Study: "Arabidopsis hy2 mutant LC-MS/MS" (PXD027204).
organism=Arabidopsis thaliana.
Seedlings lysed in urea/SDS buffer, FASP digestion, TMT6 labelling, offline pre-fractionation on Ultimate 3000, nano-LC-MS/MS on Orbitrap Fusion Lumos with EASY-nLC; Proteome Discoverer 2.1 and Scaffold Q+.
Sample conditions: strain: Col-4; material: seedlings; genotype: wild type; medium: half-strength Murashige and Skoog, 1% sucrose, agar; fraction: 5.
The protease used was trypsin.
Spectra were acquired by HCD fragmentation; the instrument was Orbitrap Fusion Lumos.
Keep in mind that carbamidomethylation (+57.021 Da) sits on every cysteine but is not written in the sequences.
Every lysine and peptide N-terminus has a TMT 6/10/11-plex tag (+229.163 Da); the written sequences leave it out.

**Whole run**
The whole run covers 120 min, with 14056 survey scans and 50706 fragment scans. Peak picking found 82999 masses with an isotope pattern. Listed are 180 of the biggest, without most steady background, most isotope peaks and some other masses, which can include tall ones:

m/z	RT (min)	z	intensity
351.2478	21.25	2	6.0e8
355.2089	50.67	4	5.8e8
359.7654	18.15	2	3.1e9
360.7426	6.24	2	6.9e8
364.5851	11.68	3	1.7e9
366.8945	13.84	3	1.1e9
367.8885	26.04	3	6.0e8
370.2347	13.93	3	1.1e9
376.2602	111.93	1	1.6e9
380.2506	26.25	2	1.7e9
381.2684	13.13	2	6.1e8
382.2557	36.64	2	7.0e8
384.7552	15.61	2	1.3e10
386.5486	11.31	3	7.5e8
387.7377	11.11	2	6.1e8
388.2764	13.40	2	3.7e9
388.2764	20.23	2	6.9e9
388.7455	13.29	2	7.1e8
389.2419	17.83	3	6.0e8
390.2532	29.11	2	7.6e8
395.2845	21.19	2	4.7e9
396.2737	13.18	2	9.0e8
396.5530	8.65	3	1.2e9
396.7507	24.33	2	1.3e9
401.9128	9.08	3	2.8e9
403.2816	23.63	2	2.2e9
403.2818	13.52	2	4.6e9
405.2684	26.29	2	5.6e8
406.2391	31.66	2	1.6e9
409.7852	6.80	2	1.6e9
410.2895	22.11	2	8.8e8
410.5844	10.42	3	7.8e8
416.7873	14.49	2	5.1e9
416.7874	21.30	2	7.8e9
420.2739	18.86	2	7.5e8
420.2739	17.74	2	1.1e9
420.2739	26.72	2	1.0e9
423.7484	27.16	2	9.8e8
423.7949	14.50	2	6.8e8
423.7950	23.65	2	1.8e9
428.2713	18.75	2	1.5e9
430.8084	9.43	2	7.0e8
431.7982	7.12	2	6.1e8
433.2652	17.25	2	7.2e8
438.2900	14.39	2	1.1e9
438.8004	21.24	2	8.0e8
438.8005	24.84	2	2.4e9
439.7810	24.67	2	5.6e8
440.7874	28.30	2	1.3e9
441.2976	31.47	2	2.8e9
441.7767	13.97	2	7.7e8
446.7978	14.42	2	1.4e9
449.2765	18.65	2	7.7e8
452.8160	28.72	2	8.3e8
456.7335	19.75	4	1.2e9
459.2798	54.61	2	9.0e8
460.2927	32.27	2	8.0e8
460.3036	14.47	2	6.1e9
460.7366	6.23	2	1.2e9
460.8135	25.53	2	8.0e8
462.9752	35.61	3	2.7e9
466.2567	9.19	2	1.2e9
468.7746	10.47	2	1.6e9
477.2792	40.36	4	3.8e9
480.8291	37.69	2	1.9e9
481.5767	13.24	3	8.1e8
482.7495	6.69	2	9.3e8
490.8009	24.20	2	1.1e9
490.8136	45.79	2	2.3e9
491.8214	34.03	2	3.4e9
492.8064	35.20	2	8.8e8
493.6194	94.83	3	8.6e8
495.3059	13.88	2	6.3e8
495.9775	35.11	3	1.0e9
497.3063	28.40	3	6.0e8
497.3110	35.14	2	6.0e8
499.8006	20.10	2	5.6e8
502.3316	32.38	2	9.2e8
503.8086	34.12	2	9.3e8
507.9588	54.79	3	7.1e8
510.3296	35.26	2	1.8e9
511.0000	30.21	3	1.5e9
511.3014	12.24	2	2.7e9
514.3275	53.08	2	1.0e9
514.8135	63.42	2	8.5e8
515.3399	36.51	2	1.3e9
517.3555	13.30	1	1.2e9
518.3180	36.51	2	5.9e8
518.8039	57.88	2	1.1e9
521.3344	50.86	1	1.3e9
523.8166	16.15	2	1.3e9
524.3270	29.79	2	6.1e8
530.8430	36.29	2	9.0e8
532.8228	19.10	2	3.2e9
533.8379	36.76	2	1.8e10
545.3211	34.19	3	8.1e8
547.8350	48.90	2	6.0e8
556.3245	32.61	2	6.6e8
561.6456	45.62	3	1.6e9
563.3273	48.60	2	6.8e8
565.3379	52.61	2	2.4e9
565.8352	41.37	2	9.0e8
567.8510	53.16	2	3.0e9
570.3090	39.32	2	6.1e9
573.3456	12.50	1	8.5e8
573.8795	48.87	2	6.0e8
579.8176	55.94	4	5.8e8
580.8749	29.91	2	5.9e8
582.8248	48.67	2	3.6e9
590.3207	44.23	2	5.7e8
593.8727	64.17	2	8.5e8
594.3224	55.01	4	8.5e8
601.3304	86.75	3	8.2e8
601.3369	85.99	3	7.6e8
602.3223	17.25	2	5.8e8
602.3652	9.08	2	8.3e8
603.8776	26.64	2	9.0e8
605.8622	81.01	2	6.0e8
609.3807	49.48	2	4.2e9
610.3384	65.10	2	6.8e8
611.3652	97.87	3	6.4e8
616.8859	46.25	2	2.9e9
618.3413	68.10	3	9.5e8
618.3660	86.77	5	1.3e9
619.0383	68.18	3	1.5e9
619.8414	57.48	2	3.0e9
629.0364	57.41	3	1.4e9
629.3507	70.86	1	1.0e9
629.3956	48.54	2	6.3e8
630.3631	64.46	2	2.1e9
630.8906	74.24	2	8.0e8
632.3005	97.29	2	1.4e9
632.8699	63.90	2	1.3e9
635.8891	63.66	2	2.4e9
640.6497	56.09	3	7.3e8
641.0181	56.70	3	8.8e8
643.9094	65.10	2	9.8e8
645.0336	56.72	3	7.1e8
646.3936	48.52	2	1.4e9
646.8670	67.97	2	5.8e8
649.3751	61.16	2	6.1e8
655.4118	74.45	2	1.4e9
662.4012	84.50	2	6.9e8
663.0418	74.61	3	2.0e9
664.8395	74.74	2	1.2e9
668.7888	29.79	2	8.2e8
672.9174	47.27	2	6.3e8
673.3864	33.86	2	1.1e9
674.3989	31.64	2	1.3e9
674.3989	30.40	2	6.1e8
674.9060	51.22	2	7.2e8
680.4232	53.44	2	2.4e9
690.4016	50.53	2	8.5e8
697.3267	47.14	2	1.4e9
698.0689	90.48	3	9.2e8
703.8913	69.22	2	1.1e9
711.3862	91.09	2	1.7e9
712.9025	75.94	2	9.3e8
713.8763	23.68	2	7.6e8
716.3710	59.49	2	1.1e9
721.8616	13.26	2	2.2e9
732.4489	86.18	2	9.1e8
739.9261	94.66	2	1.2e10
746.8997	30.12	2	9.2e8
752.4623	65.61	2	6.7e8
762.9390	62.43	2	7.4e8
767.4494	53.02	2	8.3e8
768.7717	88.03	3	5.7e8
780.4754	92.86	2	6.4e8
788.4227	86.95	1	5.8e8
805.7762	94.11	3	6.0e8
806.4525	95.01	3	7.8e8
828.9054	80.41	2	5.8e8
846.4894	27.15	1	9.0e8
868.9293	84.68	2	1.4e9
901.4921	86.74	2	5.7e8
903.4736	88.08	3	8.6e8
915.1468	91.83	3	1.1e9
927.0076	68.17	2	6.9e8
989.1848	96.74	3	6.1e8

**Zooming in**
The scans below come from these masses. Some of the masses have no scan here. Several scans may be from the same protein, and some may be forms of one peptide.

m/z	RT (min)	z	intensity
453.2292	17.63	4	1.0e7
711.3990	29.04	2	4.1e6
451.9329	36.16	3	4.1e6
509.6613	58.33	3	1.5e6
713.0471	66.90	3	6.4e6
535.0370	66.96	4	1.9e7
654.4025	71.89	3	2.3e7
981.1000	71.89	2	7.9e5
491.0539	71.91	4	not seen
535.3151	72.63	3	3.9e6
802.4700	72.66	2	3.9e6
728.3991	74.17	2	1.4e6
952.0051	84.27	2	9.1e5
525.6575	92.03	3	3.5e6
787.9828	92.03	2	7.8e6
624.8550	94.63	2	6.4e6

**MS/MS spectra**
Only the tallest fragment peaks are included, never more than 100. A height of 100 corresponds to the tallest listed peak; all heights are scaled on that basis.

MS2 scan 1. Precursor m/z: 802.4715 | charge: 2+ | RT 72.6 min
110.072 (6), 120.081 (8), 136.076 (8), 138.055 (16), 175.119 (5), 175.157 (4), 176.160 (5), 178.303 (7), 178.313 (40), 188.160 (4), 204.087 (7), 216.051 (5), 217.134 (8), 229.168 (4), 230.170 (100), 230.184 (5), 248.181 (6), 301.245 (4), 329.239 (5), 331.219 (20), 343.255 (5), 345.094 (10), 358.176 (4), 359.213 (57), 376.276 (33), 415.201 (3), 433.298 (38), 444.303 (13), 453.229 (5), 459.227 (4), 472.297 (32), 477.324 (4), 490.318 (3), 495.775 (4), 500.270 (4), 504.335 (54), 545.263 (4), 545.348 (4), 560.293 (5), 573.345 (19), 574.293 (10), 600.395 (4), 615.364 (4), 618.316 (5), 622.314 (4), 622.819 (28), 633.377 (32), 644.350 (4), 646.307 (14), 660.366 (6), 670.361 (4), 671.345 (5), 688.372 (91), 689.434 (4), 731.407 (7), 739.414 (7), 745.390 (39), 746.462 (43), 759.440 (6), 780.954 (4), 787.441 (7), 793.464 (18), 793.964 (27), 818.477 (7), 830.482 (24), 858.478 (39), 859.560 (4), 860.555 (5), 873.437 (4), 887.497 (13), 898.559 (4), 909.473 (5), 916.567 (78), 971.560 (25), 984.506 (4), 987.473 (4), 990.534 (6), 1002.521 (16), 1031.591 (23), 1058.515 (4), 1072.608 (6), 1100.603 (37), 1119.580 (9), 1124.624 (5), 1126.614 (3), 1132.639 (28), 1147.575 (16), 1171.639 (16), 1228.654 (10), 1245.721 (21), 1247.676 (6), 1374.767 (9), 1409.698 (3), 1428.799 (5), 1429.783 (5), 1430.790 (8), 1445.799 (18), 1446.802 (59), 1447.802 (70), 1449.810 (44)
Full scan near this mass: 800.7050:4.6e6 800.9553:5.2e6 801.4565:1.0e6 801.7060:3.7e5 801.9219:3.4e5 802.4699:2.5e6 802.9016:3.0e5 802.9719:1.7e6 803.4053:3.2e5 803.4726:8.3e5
Putative peptide: ELTN(deam)GILEAGK
Confidence: almost certain, 99%
What each peak is: 230.170 = tag ion, 331.219 = a1, 359.213 = b1, 376.276 = y1, 433.298 = y2, 444.303 = a2, 472.297 = b2, 504.335 = y3, 545.348 = a3, 573.345 = b3, 615.364 = y4-H2O, 633.377 = y4, 670.361 = b4-H2O, 671.345 = b4-NH3, 688.372 = b4, 745.390 = b5, 746.462 = y5, 793.464 = parent-H2O(2+), 793.964 = parent-H2O(2+) isotope, 830.482 = a6, 858.478 = b6, 898.559 = y7-H2O, 916.567 = y7, 971.560 = b7, 1031.591 = y8, 1072.608 = a8, 1100.603 = b8, 1132.639 = y9, 1171.639 = b9, 1228.654 = b10, 1245.721 = y10

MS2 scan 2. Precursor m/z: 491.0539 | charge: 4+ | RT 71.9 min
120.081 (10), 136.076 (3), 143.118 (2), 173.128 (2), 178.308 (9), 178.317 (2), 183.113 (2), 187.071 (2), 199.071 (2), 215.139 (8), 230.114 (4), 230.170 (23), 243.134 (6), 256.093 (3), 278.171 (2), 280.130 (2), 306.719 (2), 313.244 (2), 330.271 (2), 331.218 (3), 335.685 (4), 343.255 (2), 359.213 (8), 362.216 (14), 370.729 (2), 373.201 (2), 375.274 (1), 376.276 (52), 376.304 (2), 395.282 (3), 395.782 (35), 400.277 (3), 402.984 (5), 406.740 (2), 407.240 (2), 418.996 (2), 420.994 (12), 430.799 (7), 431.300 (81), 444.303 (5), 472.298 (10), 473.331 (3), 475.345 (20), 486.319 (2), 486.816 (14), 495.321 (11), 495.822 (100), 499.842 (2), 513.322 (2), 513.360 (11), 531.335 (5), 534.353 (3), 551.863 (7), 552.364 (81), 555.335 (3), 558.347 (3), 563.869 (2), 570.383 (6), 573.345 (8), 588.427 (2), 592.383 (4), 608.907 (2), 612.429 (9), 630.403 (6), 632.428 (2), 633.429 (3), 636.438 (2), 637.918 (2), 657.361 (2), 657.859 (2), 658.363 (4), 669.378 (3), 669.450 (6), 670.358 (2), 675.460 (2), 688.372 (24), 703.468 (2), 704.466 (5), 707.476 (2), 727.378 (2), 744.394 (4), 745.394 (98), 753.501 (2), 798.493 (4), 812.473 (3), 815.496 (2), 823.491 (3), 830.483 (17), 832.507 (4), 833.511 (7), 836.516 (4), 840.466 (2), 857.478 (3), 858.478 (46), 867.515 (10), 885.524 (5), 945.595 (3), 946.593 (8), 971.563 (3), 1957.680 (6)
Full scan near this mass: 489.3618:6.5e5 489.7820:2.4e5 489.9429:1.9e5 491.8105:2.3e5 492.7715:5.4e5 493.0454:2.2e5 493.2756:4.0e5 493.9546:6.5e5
Compared with scan 1, this peptide measures about 357.26 Da heavier. The peaks in common include scan 1's b1, b2, b3, b4, b5, b6, b7 and y1.
Putative peptide: ELTN(deam)GILEAGKK
Confidence: almost certain, 98%
What each peak is: 215.139 = int LT, 230.170 = tag ion, 243.134 = int LE, 331.218 = a1, 359.213 = b1, 376.276 = y1, 395.782 = y3(2+), 431.300 = y4(2+), 444.303 = a2, 472.298 = b2, 486.816 = y5-H2O(2+), 495.822 = y5(2+), 552.364 = y6(2+), 555.335 = b3-H2O, 573.345 = b3, 608.907 = y7(2+), 670.358 = b4-H2O, 688.372 = b4, 727.378 = b5-H2O, 745.394 = b5, 830.483 = a6, 840.466 = b6-H2O, 858.478 = b6, 971.563 = b7

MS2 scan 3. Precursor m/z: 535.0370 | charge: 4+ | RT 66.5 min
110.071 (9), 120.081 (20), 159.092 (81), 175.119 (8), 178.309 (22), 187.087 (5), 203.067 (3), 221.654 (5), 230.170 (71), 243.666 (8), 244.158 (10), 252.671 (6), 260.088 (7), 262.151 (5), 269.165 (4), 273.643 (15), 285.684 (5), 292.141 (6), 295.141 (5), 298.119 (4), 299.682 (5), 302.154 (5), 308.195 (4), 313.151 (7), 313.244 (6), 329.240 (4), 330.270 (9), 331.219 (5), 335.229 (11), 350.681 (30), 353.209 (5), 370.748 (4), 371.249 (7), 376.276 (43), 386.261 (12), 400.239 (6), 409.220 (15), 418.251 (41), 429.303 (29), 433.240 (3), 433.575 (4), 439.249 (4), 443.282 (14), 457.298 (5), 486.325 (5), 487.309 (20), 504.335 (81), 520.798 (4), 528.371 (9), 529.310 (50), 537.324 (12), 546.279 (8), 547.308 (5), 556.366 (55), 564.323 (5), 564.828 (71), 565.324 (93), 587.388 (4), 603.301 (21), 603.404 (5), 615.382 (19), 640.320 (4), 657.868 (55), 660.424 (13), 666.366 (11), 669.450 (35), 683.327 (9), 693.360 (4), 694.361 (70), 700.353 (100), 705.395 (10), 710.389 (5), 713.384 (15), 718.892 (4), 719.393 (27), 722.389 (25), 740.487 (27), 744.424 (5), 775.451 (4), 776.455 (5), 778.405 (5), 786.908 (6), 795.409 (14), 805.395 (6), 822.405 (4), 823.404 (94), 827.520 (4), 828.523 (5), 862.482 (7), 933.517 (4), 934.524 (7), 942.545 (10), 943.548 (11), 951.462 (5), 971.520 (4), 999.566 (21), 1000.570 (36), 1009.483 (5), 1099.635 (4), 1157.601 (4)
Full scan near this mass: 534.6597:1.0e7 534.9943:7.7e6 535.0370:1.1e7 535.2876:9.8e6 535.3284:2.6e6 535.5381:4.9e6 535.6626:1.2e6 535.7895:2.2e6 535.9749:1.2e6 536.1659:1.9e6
Putative peptide: TSFEEWAKPGHFSR
Confidence: almost certain, 99%
What each peak is: 110.071 = imm(H), 120.081 = imm(F), 159.092 = imm(W), 175.119 = y1, 230.170 = tag ion, 262.151 = y2, 273.643 = y4(2+), 292.141 = int PGH, 302.154 = y5(2+), 331.219 = b1, 350.681 = y6(2+), 353.209 = y7(3+), 400.239 = b2-H2O, 409.220 = y3, 418.251 = b2, 429.303 = int AK, 520.798 = y7-NH3(2+), 529.310 = y7(2+), 537.324 = a3, 546.279 = y4, 547.308 = b3-H2O, 564.828 = y8(2+), 565.324 = b3, 603.301 = y5, 615.382 = int WAK, 657.868 = y9(2+), 666.366 = a4, 683.327 = y6-NH3, 694.361 = b4, 700.353 = y6, 710.389 = b8-H2O(2+), 713.384 = y10-H2O(2+), 719.393 = b8(2+), 722.389 = y10(2+), 744.424 = int EWAK, 778.405 = y11-NH3(2+), 786.908 = y11(2+), 795.409 = a5, 805.395 = b5-H2O, 823.404 = b5, 1009.483 = b6
Probable co-eluting peptide: VNILASDGVQK, 3+, precursor 534.66. Ions: 376.276 = y1, 443.282 = b2, 504.335 = y2, 556.366 = b3, 603.404 = y3, 660.424 = y4, 669.450 = b4, 740.487 = b5, 775.451 = y5, 827.520 = b6, 862.482 = y6, 933.517 = y7, 942.545 = b7, 999.566 = b8

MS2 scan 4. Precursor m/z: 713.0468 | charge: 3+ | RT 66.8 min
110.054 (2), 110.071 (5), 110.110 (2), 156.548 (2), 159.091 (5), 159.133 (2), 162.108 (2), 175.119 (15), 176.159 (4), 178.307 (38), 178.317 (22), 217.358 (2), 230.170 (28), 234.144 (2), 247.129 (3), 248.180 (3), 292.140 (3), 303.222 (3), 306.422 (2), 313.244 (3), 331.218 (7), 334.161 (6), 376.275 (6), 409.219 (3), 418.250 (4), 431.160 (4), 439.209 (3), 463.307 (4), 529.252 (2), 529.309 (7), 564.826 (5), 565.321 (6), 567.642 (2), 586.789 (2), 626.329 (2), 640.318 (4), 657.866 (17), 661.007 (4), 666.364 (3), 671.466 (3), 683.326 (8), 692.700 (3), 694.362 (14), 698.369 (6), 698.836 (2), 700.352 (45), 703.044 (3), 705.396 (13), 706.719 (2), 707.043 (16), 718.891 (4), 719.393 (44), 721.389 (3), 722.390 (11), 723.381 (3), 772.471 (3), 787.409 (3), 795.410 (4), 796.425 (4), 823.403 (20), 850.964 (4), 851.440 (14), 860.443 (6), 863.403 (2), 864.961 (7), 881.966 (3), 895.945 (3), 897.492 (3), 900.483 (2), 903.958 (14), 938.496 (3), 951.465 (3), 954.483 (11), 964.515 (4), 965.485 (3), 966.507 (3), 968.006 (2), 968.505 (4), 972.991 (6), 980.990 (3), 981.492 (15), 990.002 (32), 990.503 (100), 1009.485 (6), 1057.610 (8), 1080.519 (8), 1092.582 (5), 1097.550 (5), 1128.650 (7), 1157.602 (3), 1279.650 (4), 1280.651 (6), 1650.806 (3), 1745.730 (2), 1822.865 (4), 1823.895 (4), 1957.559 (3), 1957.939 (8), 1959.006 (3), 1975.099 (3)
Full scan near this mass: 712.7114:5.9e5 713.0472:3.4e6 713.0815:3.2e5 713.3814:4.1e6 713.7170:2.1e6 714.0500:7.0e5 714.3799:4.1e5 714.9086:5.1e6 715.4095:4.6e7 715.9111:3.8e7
The same neutral mass as scan 3, in a different charge state and at about the same time. Recurring here: scan 3's b8(2+), y1, y3, y6, y7(2+), y8(2+), y9(2+) and y10(2+).
Putative peptide: TSFEEWAKPGHFSR
Confidence: almost certain, 99%
What each peak is: 110.071 = imm(H), 159.091 = imm(W), 175.119 = y1, 230.170 = tag ion, 292.140 = int PGH, 303.222 = a1, 331.218 = b1, 409.219 = y3, 418.250 = b2, 439.209 = int PGHF, 529.252 = y4-NH3, 529.309 = y7(2+), 564.826 = y8(2+), 565.321 = b3, 657.866 = y9(2+), 666.364 = a4, 683.326 = y6-NH3, 694.362 = b4, 700.352 = y6, 707.043 = parent-H2O(3+), 719.393 = b8(2+), 722.390 = y10(2+), 795.410 = a5, 796.425 = b10(2+), 823.403 = b5, 851.440 = y12-H2O(2+), 860.443 = y12(2+), 864.961 = b11(2+), 903.958 = y13(2+), 938.496 = b12(2+), 981.492 = a6, 1009.485 = b6, 1057.610 = y7, 1080.519 = b7, 1128.650 = y8

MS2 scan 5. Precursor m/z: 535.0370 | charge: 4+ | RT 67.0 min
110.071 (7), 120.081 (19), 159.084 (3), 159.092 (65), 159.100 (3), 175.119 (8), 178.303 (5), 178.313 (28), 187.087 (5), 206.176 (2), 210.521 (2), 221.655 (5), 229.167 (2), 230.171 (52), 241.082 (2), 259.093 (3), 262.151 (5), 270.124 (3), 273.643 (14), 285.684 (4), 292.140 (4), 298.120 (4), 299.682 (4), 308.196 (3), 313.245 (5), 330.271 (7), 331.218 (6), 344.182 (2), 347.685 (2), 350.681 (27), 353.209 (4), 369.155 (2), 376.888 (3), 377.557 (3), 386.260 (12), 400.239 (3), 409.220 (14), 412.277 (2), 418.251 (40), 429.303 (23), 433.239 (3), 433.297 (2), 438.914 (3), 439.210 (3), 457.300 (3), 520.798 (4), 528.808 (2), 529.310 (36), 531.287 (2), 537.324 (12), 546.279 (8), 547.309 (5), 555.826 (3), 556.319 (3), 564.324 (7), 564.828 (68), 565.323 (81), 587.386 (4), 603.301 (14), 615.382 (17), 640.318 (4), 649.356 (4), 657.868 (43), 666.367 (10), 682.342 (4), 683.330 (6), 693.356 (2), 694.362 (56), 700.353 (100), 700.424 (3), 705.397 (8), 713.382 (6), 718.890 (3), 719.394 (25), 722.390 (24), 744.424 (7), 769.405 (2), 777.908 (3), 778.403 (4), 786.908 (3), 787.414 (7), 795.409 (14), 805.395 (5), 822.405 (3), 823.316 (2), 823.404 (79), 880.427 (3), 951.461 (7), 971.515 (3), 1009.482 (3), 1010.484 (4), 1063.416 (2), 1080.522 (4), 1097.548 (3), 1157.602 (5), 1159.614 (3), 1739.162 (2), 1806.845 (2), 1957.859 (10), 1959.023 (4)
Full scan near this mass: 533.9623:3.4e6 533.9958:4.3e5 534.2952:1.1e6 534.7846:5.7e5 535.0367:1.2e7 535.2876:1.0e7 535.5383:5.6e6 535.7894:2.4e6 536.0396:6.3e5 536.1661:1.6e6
The same precursor as scan 3. Recurring here: that scan's y6, y6(2+), y7(2+), y7(3+), y8(2+), y9(2+), y10(2+) and y11(2+).
Putative peptide: TSFEEWAKPGHFSR
Confidence: almost certain, 99%
What each peak is: 110.071 = imm(H), 120.081 = imm(F), 159.092 = imm(W), 175.119 = y1, 230.171 = tag ion, 241.082 = int EE-H2O, 259.093 = int EE, 262.151 = y2, 273.643 = y4(2+), 292.140 = int PGH, 331.218 = b1, 350.681 = y6(2+), 353.209 = y7(3+), 376.888 = y8(3+), 400.239 = b2-H2O, 409.220 = y3, 418.251 = b2, 429.303 = int AK, 438.914 = y9(3+), 439.210 = int PGHF, 520.798 = y7-NH3(2+), 529.310 = y7(2+), 537.324 = a3, 546.279 = y4, 547.309 = b3-H2O, 555.826 = y8-H2O(2+), 556.319 = y8-NH3(2+), 564.828 = y8(2+), 565.323 = b3, 603.301 = y5, 615.382 = int WAK, 649.356 = y9-NH3(2+), 657.868 = y9(2+), 666.367 = a4, 682.342 = y6-H2O, 683.330 = y6-NH3, 694.362 = b4, 700.353 = y6, 713.382 = y10-H2O(2+), 719.394 = b8(2+), 722.390 = y10(2+), 744.424 = int EWAK, 777.908 = y11-H2O(2+), 778.403 = y11-NH3(2+), 786.908 = y11(2+), 795.409 = a5, 805.395 = b5-H2O, 823.404 = b5, 1009.482 = b6, 1010.484 = b6 isotope, 1080.522 = b7

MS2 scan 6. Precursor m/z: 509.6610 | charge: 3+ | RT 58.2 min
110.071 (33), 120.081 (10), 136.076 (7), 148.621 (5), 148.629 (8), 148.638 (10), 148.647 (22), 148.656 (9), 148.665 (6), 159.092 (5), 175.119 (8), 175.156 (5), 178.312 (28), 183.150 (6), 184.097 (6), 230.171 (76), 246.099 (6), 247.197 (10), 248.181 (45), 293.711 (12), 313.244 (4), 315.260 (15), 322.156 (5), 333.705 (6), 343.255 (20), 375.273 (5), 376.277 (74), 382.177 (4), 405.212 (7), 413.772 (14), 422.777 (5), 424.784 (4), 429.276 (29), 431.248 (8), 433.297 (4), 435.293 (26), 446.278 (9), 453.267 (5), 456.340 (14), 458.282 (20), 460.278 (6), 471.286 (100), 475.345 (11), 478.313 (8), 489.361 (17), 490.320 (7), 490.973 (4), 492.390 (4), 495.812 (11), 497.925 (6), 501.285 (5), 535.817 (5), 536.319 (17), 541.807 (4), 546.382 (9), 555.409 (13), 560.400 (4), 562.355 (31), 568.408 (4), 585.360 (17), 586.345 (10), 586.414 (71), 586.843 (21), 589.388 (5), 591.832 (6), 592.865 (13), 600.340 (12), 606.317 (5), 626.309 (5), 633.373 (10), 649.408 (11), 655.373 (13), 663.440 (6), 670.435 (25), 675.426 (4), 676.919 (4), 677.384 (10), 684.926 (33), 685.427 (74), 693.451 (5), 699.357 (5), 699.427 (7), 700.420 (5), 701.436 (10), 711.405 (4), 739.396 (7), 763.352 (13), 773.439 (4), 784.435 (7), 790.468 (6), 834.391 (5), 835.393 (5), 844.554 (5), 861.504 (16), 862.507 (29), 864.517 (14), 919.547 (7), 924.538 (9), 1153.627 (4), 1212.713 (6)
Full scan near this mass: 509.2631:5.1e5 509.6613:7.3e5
Putative peptide: ILVDRDPIK
Confidence: almost certain, 99%
What each peak is: 230.171 = tag ion, 293.711 = y3(2+), 315.260 = a1, 343.255 = b1, 376.277 = y1, 413.772 = b5(2+), 429.276 = y5(2+), 456.340 = b2, 471.286 = b6(2+), 489.361 = y2, 536.319 = y7(2+), 555.409 = b3, 568.408 = y3-H2O, 586.414 = y3, 592.865 = y8(2+), 670.435 = b4, 701.436 = y4, 924.538 = b6-NH3

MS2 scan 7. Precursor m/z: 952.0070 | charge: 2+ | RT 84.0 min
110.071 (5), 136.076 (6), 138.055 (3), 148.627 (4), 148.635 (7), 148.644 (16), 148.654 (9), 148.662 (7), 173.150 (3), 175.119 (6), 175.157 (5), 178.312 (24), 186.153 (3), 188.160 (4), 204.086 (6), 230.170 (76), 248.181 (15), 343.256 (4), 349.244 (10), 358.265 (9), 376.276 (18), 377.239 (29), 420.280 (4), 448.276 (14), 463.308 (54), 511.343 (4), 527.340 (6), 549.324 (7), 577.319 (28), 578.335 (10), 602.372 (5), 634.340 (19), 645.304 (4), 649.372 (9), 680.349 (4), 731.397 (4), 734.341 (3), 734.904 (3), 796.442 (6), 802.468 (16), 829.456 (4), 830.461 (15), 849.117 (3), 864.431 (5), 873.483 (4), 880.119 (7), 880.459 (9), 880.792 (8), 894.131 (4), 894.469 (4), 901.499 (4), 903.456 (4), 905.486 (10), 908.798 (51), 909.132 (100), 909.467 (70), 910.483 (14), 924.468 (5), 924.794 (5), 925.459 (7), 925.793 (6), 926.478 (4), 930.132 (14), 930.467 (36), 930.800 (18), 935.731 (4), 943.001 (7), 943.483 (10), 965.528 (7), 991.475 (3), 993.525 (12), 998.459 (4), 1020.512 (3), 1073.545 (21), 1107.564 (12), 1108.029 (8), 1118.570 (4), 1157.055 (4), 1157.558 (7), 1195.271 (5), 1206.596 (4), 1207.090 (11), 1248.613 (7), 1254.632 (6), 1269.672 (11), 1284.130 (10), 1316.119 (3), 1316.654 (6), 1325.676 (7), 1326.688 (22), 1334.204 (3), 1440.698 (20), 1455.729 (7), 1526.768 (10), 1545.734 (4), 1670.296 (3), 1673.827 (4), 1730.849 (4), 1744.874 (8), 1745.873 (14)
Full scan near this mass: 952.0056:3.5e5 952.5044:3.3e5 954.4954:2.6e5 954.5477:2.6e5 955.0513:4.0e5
Putative peptide: FAEGPVYNFADSK
Confidence: almost certain, 99%
What each peak is: 136.076 = imm(Y), 230.170 = tag ion, 349.244 = a1, 358.265 = y1-H2O, 376.276 = y1, 377.239 = b1, 420.280 = a2, 448.276 = b2, 463.308 = y2, 549.324 = a3, 577.319 = b3, 578.335 = y3, 634.340 = b4, 649.372 = y4, 731.397 = b5, 796.442 = y5, 802.468 = a6, 830.461 = b6, 910.483 = y6, 943.001 = parent-H2O(2+), 943.483 = parent-NH3(2+), 965.528 = a7, 993.525 = b7, 1073.545 = y7, 1107.564 = b8, 1254.632 = b9, 1269.672 = y9, 1325.676 = b10, 1326.688 = y10, 1440.698 = b11, 1455.729 = y11, 1526.768 = y12

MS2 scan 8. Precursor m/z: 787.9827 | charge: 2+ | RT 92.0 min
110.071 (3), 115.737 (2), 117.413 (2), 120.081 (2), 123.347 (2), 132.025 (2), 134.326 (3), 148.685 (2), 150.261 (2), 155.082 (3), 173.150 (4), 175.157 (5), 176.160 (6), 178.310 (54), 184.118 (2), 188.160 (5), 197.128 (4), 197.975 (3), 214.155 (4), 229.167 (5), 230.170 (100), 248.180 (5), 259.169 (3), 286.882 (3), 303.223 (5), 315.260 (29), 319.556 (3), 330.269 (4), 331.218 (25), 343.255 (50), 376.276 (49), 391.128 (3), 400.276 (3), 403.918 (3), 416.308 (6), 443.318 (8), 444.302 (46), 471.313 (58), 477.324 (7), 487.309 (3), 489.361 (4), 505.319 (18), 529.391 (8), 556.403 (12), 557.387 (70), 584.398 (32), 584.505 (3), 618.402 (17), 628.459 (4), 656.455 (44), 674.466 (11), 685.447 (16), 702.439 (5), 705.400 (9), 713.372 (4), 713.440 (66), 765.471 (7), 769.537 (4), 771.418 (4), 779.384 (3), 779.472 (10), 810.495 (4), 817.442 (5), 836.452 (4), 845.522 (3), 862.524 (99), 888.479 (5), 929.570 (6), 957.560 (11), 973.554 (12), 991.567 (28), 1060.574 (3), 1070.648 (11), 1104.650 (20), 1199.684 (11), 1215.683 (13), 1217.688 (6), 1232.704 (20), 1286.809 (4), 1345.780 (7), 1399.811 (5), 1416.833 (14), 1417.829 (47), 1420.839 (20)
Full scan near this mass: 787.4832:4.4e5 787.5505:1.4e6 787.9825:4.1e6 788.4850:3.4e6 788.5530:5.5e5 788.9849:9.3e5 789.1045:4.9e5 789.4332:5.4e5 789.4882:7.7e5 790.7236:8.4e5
Putative peptide: IQIEPFLEK
Confidence: almost certain, 99%
What each peak is: 120.081 = imm(F), 230.170 = tag ion, 315.260 = a1, 343.255 = b1, 376.276 = y1, 443.318 = a2, 471.313 = b2, 487.309 = y2-H2O, 505.319 = y2, 556.403 = a3, 584.398 = b3, 618.402 = y3, 685.447 = a4, 713.440 = b4, 765.471 = y4, 779.472 = parent-NH3(2+), 810.495 = b5, 862.524 = y5, 929.570 = a6, 957.560 = b6, 973.554 = y6-H2O, 991.567 = y6, 1070.648 = b7, 1104.650 = y7, 1199.684 = b8, 1215.683 = y8-NH3, 1232.704 = y8

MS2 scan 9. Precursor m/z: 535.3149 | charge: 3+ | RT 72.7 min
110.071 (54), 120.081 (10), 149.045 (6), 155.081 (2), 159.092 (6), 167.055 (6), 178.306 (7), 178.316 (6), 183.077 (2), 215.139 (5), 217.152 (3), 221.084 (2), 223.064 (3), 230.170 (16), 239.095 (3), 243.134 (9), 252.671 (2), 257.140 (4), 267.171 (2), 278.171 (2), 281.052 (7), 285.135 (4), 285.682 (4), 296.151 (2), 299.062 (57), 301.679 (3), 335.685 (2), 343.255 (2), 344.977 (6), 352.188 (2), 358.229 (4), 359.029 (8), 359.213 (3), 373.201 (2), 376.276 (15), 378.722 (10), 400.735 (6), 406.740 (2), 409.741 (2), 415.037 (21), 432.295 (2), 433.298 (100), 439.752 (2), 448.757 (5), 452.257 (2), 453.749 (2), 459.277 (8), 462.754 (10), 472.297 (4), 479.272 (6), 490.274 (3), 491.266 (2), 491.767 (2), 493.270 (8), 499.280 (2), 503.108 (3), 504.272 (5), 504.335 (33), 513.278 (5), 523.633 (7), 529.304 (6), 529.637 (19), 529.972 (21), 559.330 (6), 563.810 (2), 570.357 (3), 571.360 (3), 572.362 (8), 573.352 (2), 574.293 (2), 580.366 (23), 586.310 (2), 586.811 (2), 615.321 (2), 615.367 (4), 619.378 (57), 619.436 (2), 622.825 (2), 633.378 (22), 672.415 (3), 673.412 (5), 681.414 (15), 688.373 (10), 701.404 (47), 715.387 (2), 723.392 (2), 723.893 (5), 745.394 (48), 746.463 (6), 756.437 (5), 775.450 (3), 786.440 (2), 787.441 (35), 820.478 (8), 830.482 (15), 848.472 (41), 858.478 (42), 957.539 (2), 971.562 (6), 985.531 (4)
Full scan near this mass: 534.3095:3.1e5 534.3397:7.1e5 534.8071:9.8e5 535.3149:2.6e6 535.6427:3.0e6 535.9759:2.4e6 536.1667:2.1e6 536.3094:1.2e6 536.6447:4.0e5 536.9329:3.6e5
Same neutral mass as scan 1, in a different charge state and at about the same time. Recurring here: that scan's b5, b6, b7, y1, y2, y3, y4 and y5.
Putative peptide: ELTN(deam)GILEAGK
Confidence: almost certain, 99%
What each peak is: 217.152 = y2(2+), 230.170 = tag ion, 252.671 = y3(2+), 359.213 = b1, 376.276 = y1, 433.298 = y2, 472.297 = b2, 504.335 = y3, 529.637 = parent-NH3(3+), 529.972 = parent-NH3(3+) isotope, 615.367 = y4-H2O, 633.378 = y4, 688.373 = b4, 745.394 = b5, 746.463 = y5, 830.482 = a6, 858.478 = b6, 971.562 = b7

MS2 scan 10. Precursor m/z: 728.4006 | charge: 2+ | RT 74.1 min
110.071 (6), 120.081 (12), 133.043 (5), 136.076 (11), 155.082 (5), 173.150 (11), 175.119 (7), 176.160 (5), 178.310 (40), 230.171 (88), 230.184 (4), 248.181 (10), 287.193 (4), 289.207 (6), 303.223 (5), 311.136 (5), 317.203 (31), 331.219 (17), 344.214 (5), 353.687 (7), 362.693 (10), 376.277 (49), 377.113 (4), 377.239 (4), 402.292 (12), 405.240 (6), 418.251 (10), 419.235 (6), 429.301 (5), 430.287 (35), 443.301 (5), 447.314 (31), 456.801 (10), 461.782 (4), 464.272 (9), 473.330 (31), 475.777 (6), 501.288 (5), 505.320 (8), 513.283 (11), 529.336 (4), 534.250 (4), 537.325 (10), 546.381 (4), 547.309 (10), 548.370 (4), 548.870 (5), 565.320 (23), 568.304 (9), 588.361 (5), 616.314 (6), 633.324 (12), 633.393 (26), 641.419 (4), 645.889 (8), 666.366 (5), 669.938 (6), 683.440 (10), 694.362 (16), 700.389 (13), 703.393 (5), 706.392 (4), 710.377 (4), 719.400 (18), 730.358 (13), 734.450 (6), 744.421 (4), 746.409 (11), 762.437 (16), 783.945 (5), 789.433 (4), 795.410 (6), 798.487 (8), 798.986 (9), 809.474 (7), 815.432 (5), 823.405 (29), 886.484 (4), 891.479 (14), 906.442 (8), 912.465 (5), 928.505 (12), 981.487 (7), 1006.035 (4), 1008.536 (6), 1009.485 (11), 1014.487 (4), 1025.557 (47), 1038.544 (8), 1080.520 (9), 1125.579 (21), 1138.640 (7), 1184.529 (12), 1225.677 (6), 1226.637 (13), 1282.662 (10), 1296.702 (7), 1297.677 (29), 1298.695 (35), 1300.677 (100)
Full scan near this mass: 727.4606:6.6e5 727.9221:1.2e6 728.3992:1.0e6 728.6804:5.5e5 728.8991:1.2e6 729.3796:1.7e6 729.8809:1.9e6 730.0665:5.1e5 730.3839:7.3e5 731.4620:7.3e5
Relative to scan 4, this peptide measures about 681.33 Da lighter. The peaks in common include scan 4's b1, b2, b3, b4, b5, b6 and b7. Moved by the same mass: that scan's y7 to 376.277 (y1 here), y8 to 447.314 (y2 here).
Putative peptide: TSFEEWAK
Confidence: almost certain, 99%
What each peak is: 120.081 = imm(F), 230.171 = tag ion, 303.223 = a1, 331.219 = b1, 376.277 = y1, 418.251 = b2, 429.301 = y2-H2O, 430.287 = y2-NH3, 447.314 = y2, 537.325 = a3, 547.309 = b3-H2O, 565.320 = b3, 633.393 = y3, 666.366 = a4, 694.362 = b4, 719.400 = parent-H2O(2+), 744.421 = y4-H2O, 762.437 = y4, 795.410 = a5, 823.405 = b5, 891.479 = y5, 981.487 = a6, 1009.485 = b6, 1038.544 = y6, 1080.520 = b7, 1125.579 = y7

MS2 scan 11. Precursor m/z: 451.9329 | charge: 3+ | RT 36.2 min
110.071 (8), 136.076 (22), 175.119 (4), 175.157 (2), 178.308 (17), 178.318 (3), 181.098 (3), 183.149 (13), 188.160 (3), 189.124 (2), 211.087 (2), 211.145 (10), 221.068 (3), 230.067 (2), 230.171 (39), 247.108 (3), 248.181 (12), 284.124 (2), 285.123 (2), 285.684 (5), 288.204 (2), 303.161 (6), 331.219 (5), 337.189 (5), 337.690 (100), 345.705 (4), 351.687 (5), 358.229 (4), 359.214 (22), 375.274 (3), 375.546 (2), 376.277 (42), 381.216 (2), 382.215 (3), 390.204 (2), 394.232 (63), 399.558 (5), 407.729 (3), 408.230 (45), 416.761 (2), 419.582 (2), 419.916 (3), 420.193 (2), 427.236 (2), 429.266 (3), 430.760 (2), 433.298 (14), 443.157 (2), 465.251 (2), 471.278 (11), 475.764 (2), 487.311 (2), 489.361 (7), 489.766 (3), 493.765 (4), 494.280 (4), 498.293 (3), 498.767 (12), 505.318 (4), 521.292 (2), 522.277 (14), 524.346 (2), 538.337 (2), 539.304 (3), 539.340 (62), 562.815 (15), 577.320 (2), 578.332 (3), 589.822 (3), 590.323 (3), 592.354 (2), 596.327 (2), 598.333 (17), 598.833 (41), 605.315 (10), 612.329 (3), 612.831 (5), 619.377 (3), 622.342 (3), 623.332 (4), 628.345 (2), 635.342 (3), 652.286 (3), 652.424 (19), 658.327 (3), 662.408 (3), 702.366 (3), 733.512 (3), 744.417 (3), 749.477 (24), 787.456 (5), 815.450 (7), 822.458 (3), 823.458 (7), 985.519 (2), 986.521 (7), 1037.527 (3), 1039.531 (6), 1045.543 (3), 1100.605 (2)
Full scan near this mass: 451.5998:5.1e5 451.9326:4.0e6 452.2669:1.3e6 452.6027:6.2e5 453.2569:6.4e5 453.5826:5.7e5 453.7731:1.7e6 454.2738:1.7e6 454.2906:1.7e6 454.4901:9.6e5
Putative peptide: PDYPYLK
Confidence: about even, 50%
What each peak is: 136.076 = imm(Y), 230.171 = tag ion, 376.277 = y1, 489.361 = y2, 577.320 = a3, 605.315 = b3, 652.424 = y3, 702.366 = b4, 749.477 = y4

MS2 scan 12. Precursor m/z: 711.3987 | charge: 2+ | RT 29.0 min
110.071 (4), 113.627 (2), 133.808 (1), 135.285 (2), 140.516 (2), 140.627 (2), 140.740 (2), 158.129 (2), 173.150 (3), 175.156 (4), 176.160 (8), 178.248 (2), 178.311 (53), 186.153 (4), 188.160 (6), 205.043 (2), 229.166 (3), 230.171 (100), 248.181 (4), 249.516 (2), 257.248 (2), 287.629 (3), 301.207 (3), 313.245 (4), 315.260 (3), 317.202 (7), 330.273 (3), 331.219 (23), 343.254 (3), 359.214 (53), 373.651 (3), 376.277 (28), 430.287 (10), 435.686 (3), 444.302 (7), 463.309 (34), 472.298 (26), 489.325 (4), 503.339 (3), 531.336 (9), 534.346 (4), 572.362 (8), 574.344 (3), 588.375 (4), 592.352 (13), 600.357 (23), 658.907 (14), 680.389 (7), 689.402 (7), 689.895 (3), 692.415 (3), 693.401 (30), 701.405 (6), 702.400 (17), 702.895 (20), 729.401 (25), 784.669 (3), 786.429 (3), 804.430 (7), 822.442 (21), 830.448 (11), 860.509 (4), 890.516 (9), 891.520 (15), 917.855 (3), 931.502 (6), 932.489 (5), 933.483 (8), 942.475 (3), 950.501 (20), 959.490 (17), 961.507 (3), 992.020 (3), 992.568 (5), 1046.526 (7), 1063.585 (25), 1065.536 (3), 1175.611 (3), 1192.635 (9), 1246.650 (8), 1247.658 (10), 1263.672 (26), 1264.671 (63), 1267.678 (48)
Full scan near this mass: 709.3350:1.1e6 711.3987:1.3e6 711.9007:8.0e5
Putative peptide: ELQETESK
Confidence: almost certain, 99%
What each peak is: 230.171 = tag ion, 331.219 = a1, 359.214 = b1, 376.277 = y1, 444.302 = a2, 463.309 = y2, 472.298 = b2, 572.362 = a3, 574.344 = y3-H2O, 592.352 = y3, 600.357 = b3, 693.401 = y4, 701.405 = a4, 702.400 = parent-H2O(2+), 729.401 = b4, 804.430 = y5-H2O, 822.442 = y5, 830.448 = b5, 931.502 = a6, 932.489 = y6-H2O, 933.483 = y6-NH3, 950.501 = y6, 959.490 = b6, 1046.526 = b7, 1063.585 = y7

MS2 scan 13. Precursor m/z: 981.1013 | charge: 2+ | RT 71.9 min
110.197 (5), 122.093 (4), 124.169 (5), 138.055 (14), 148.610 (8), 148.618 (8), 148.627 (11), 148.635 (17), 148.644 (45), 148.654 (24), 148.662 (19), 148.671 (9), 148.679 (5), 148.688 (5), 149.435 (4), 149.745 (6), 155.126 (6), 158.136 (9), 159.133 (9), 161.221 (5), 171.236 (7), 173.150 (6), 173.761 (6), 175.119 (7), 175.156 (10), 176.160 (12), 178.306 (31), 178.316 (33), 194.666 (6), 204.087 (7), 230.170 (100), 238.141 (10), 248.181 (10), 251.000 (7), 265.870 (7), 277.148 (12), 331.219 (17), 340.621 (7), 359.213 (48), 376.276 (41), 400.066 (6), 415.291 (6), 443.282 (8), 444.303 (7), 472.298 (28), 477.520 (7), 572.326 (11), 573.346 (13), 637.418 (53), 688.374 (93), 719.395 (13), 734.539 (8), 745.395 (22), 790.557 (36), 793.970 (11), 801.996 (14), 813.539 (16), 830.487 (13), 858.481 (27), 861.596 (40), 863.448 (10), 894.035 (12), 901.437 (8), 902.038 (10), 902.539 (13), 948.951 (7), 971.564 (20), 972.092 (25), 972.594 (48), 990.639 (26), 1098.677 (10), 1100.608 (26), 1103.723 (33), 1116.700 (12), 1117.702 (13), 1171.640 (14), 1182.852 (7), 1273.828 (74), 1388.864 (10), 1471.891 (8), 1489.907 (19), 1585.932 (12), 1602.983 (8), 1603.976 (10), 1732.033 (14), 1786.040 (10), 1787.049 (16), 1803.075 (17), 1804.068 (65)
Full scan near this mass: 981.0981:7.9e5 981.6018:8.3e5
Same neutral mass as scan 2, at another charge and at about the same time. The peaks in common include that scan's b1, b2, b3, b4, b5, b6, b7 and y1.
Putative peptide: ELTN(deam)GILEAGKK
Confidence: almost certain, 99%
What each peak is: 230.170 = tag ion, 331.219 = a1, 359.213 = b1, 376.276 = y1, 415.291 = int GK, 444.303 = a2, 472.298 = b2, 573.346 = b3, 637.418 = y8(2+), 688.374 = b4, 745.395 = b5, 790.557 = y3, 801.996 = y11(2+), 830.487 = a6, 858.481 = b6, 861.596 = y4, 971.564 = b7, 972.092 = parent-H2O(2+), 972.594 = parent-NH3(2+), 990.639 = y5, 1100.608 = b8, 1103.723 = y6, 1171.640 = b9, 1273.828 = y8, 1388.864 = y9, 1471.891 = y10-H2O, 1489.907 = y10, 1585.932 = b11, 1602.983 = y11, 1603.976 = y11 isotope

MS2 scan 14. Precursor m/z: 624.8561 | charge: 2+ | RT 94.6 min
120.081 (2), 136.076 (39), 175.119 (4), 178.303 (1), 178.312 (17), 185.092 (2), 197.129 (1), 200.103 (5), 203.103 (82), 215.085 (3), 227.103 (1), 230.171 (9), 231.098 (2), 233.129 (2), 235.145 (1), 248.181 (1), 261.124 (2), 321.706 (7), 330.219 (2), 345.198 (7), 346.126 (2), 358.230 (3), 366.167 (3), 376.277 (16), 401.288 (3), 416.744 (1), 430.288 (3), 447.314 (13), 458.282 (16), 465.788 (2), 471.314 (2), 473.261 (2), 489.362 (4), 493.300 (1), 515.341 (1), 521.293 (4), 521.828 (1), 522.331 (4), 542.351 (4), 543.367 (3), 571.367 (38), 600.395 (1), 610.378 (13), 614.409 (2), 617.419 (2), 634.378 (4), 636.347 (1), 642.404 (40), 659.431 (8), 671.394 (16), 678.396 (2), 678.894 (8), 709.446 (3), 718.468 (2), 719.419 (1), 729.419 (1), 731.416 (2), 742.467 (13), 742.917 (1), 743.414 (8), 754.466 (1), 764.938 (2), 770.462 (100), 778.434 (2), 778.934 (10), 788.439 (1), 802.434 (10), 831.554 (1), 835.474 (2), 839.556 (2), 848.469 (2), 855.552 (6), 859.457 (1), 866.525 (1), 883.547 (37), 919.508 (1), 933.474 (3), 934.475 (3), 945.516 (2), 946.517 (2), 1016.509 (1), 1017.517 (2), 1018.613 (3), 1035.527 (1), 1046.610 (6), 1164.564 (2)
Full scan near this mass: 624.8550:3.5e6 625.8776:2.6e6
Putative peptide: DLLAQLYPS
Confidence: almost certain, 99%
What each peak is: 136.076 = imm(Y), 185.092 = y2-H2O, 200.103 = int AQ, 203.103 = y2, 230.171 = tag ion, 233.129 = int YP-CO, 261.124 = int YP, 345.198 = b1, 366.167 = y3, 430.288 = a2, 458.282 = b2, 543.367 = a3, 571.367 = b3, 614.409 = a4, 642.404 = b4, 742.467 = a5, 770.462 = b5, 855.552 = a6, 866.525 = b6-NH3, 883.547 = b6, 1018.613 = a7, 1046.610 = b7

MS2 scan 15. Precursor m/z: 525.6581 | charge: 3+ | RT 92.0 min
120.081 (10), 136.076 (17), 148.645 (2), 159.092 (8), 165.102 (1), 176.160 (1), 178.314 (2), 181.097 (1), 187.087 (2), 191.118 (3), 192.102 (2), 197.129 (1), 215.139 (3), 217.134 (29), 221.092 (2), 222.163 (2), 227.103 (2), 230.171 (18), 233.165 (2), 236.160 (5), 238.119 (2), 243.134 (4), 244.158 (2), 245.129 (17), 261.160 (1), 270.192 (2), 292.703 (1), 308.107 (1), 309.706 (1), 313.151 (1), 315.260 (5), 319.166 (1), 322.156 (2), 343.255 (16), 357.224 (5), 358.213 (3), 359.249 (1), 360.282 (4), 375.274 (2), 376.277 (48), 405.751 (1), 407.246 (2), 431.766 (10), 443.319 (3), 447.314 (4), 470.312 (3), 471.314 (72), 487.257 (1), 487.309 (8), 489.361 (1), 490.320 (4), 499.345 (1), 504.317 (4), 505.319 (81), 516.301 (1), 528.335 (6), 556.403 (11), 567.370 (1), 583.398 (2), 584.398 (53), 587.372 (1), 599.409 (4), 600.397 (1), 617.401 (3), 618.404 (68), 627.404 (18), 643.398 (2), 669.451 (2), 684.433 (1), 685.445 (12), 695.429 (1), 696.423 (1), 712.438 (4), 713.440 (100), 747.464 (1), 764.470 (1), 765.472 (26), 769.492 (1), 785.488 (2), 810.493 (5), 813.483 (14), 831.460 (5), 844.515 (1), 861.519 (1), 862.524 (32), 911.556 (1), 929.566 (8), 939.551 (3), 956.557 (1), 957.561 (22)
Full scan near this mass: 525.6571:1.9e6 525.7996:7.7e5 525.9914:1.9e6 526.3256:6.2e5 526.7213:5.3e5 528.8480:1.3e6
The same neutral mass as scan 8, in a different charge state and at about the same time. Shared peaks include that scan's b4, b5, b6, y1, y2, y3, y4 and y5.
Putative peptide: IQIEPFLEK
Confidence: almost certain, 99%
What each peak is: 120.081 = imm(F), 215.139 = int IE-CO, 217.134 = int PF-CO, 227.103 = int EP, 230.171 = tag ion, 233.165 = int FL-CO, 243.134 = int IE, 244.158 = y2-H2O(2+), 245.129 = int PF, 261.160 = int FL, 309.706 = y3(2+), 315.260 = a1, 343.255 = b1, 358.213 = int PFL, 359.249 = y1-NH3, 376.277 = y1, 431.766 = y5(2+), 443.319 = a2, 471.314 = b2, 487.257 = int IEPF, 487.309 = y2-H2O, 505.319 = y2, 556.403 = a3, 567.370 = b3-NH3, 584.398 = b3, 600.397 = y3-H2O, 618.404 = y3, 685.445 = a4, 695.429 = b4-H2O, 713.440 = b4, 747.464 = y4-H2O, 765.472 = y4, 810.493 = b5, 844.515 = y5-H2O, 862.524 = y5, 929.566 = a6, 939.551 = b6-H2O, 957.561 = b6

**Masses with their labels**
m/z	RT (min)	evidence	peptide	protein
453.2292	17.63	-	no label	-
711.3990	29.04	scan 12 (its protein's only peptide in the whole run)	ELQETESK	MSJ1.26 (rests on one peptide)
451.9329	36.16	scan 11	PDYPYLK (only a guess)	-
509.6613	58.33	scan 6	ILVDRDPIK	psaA
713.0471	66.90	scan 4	TSFEEWAKPGHFSR	psaA
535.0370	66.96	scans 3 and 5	TSFEEWAKPGHFSR	psaA
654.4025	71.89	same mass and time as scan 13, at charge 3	ELTN(deam)GILEAGKK	GSA1 (or a close relative)
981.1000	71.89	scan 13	ELTN(deam)GILEAGKK	GSA1 (or a close relative)
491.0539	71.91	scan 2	ELTN(deam)GILEAGKK	GSA1 (or a close relative)
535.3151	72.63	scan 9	ELTN(deam)GILEAGK	GSA1 (or a close relative)
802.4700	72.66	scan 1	ELTN(deam)GILEAGK	GSA1 (or a close relative)
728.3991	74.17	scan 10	TSFEEWAK	psaA
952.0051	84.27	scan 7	FAEGPVYNFADSK	GSA1
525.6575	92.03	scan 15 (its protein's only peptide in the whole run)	IQIEPFLEK	At5g03900 (rests on one peptide)
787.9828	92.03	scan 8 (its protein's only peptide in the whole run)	IQIEPFLEK	At5g03900 (rests on one peptide)
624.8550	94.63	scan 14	DLLAQLYPS	psaA

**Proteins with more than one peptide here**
- Scans 1, 2, 7, 9 and 13: 3 peptides of Glutamate-1-semialdehyde 2,1-aminomutase 1, chloroplastic (GSA1, P42799). These scans cover residues 379-390 and 408-420 of its 474 residues. 2 of the peptides could also come from a close relative.
- Scans 3, 4, 5, 6, 10 and 14: 4 peptides of Photosystem I P700 chlorophyll a apoprotein A1 (psaA, P56766). These scans cover residues 12-34 and 245-253 of its 750 residues.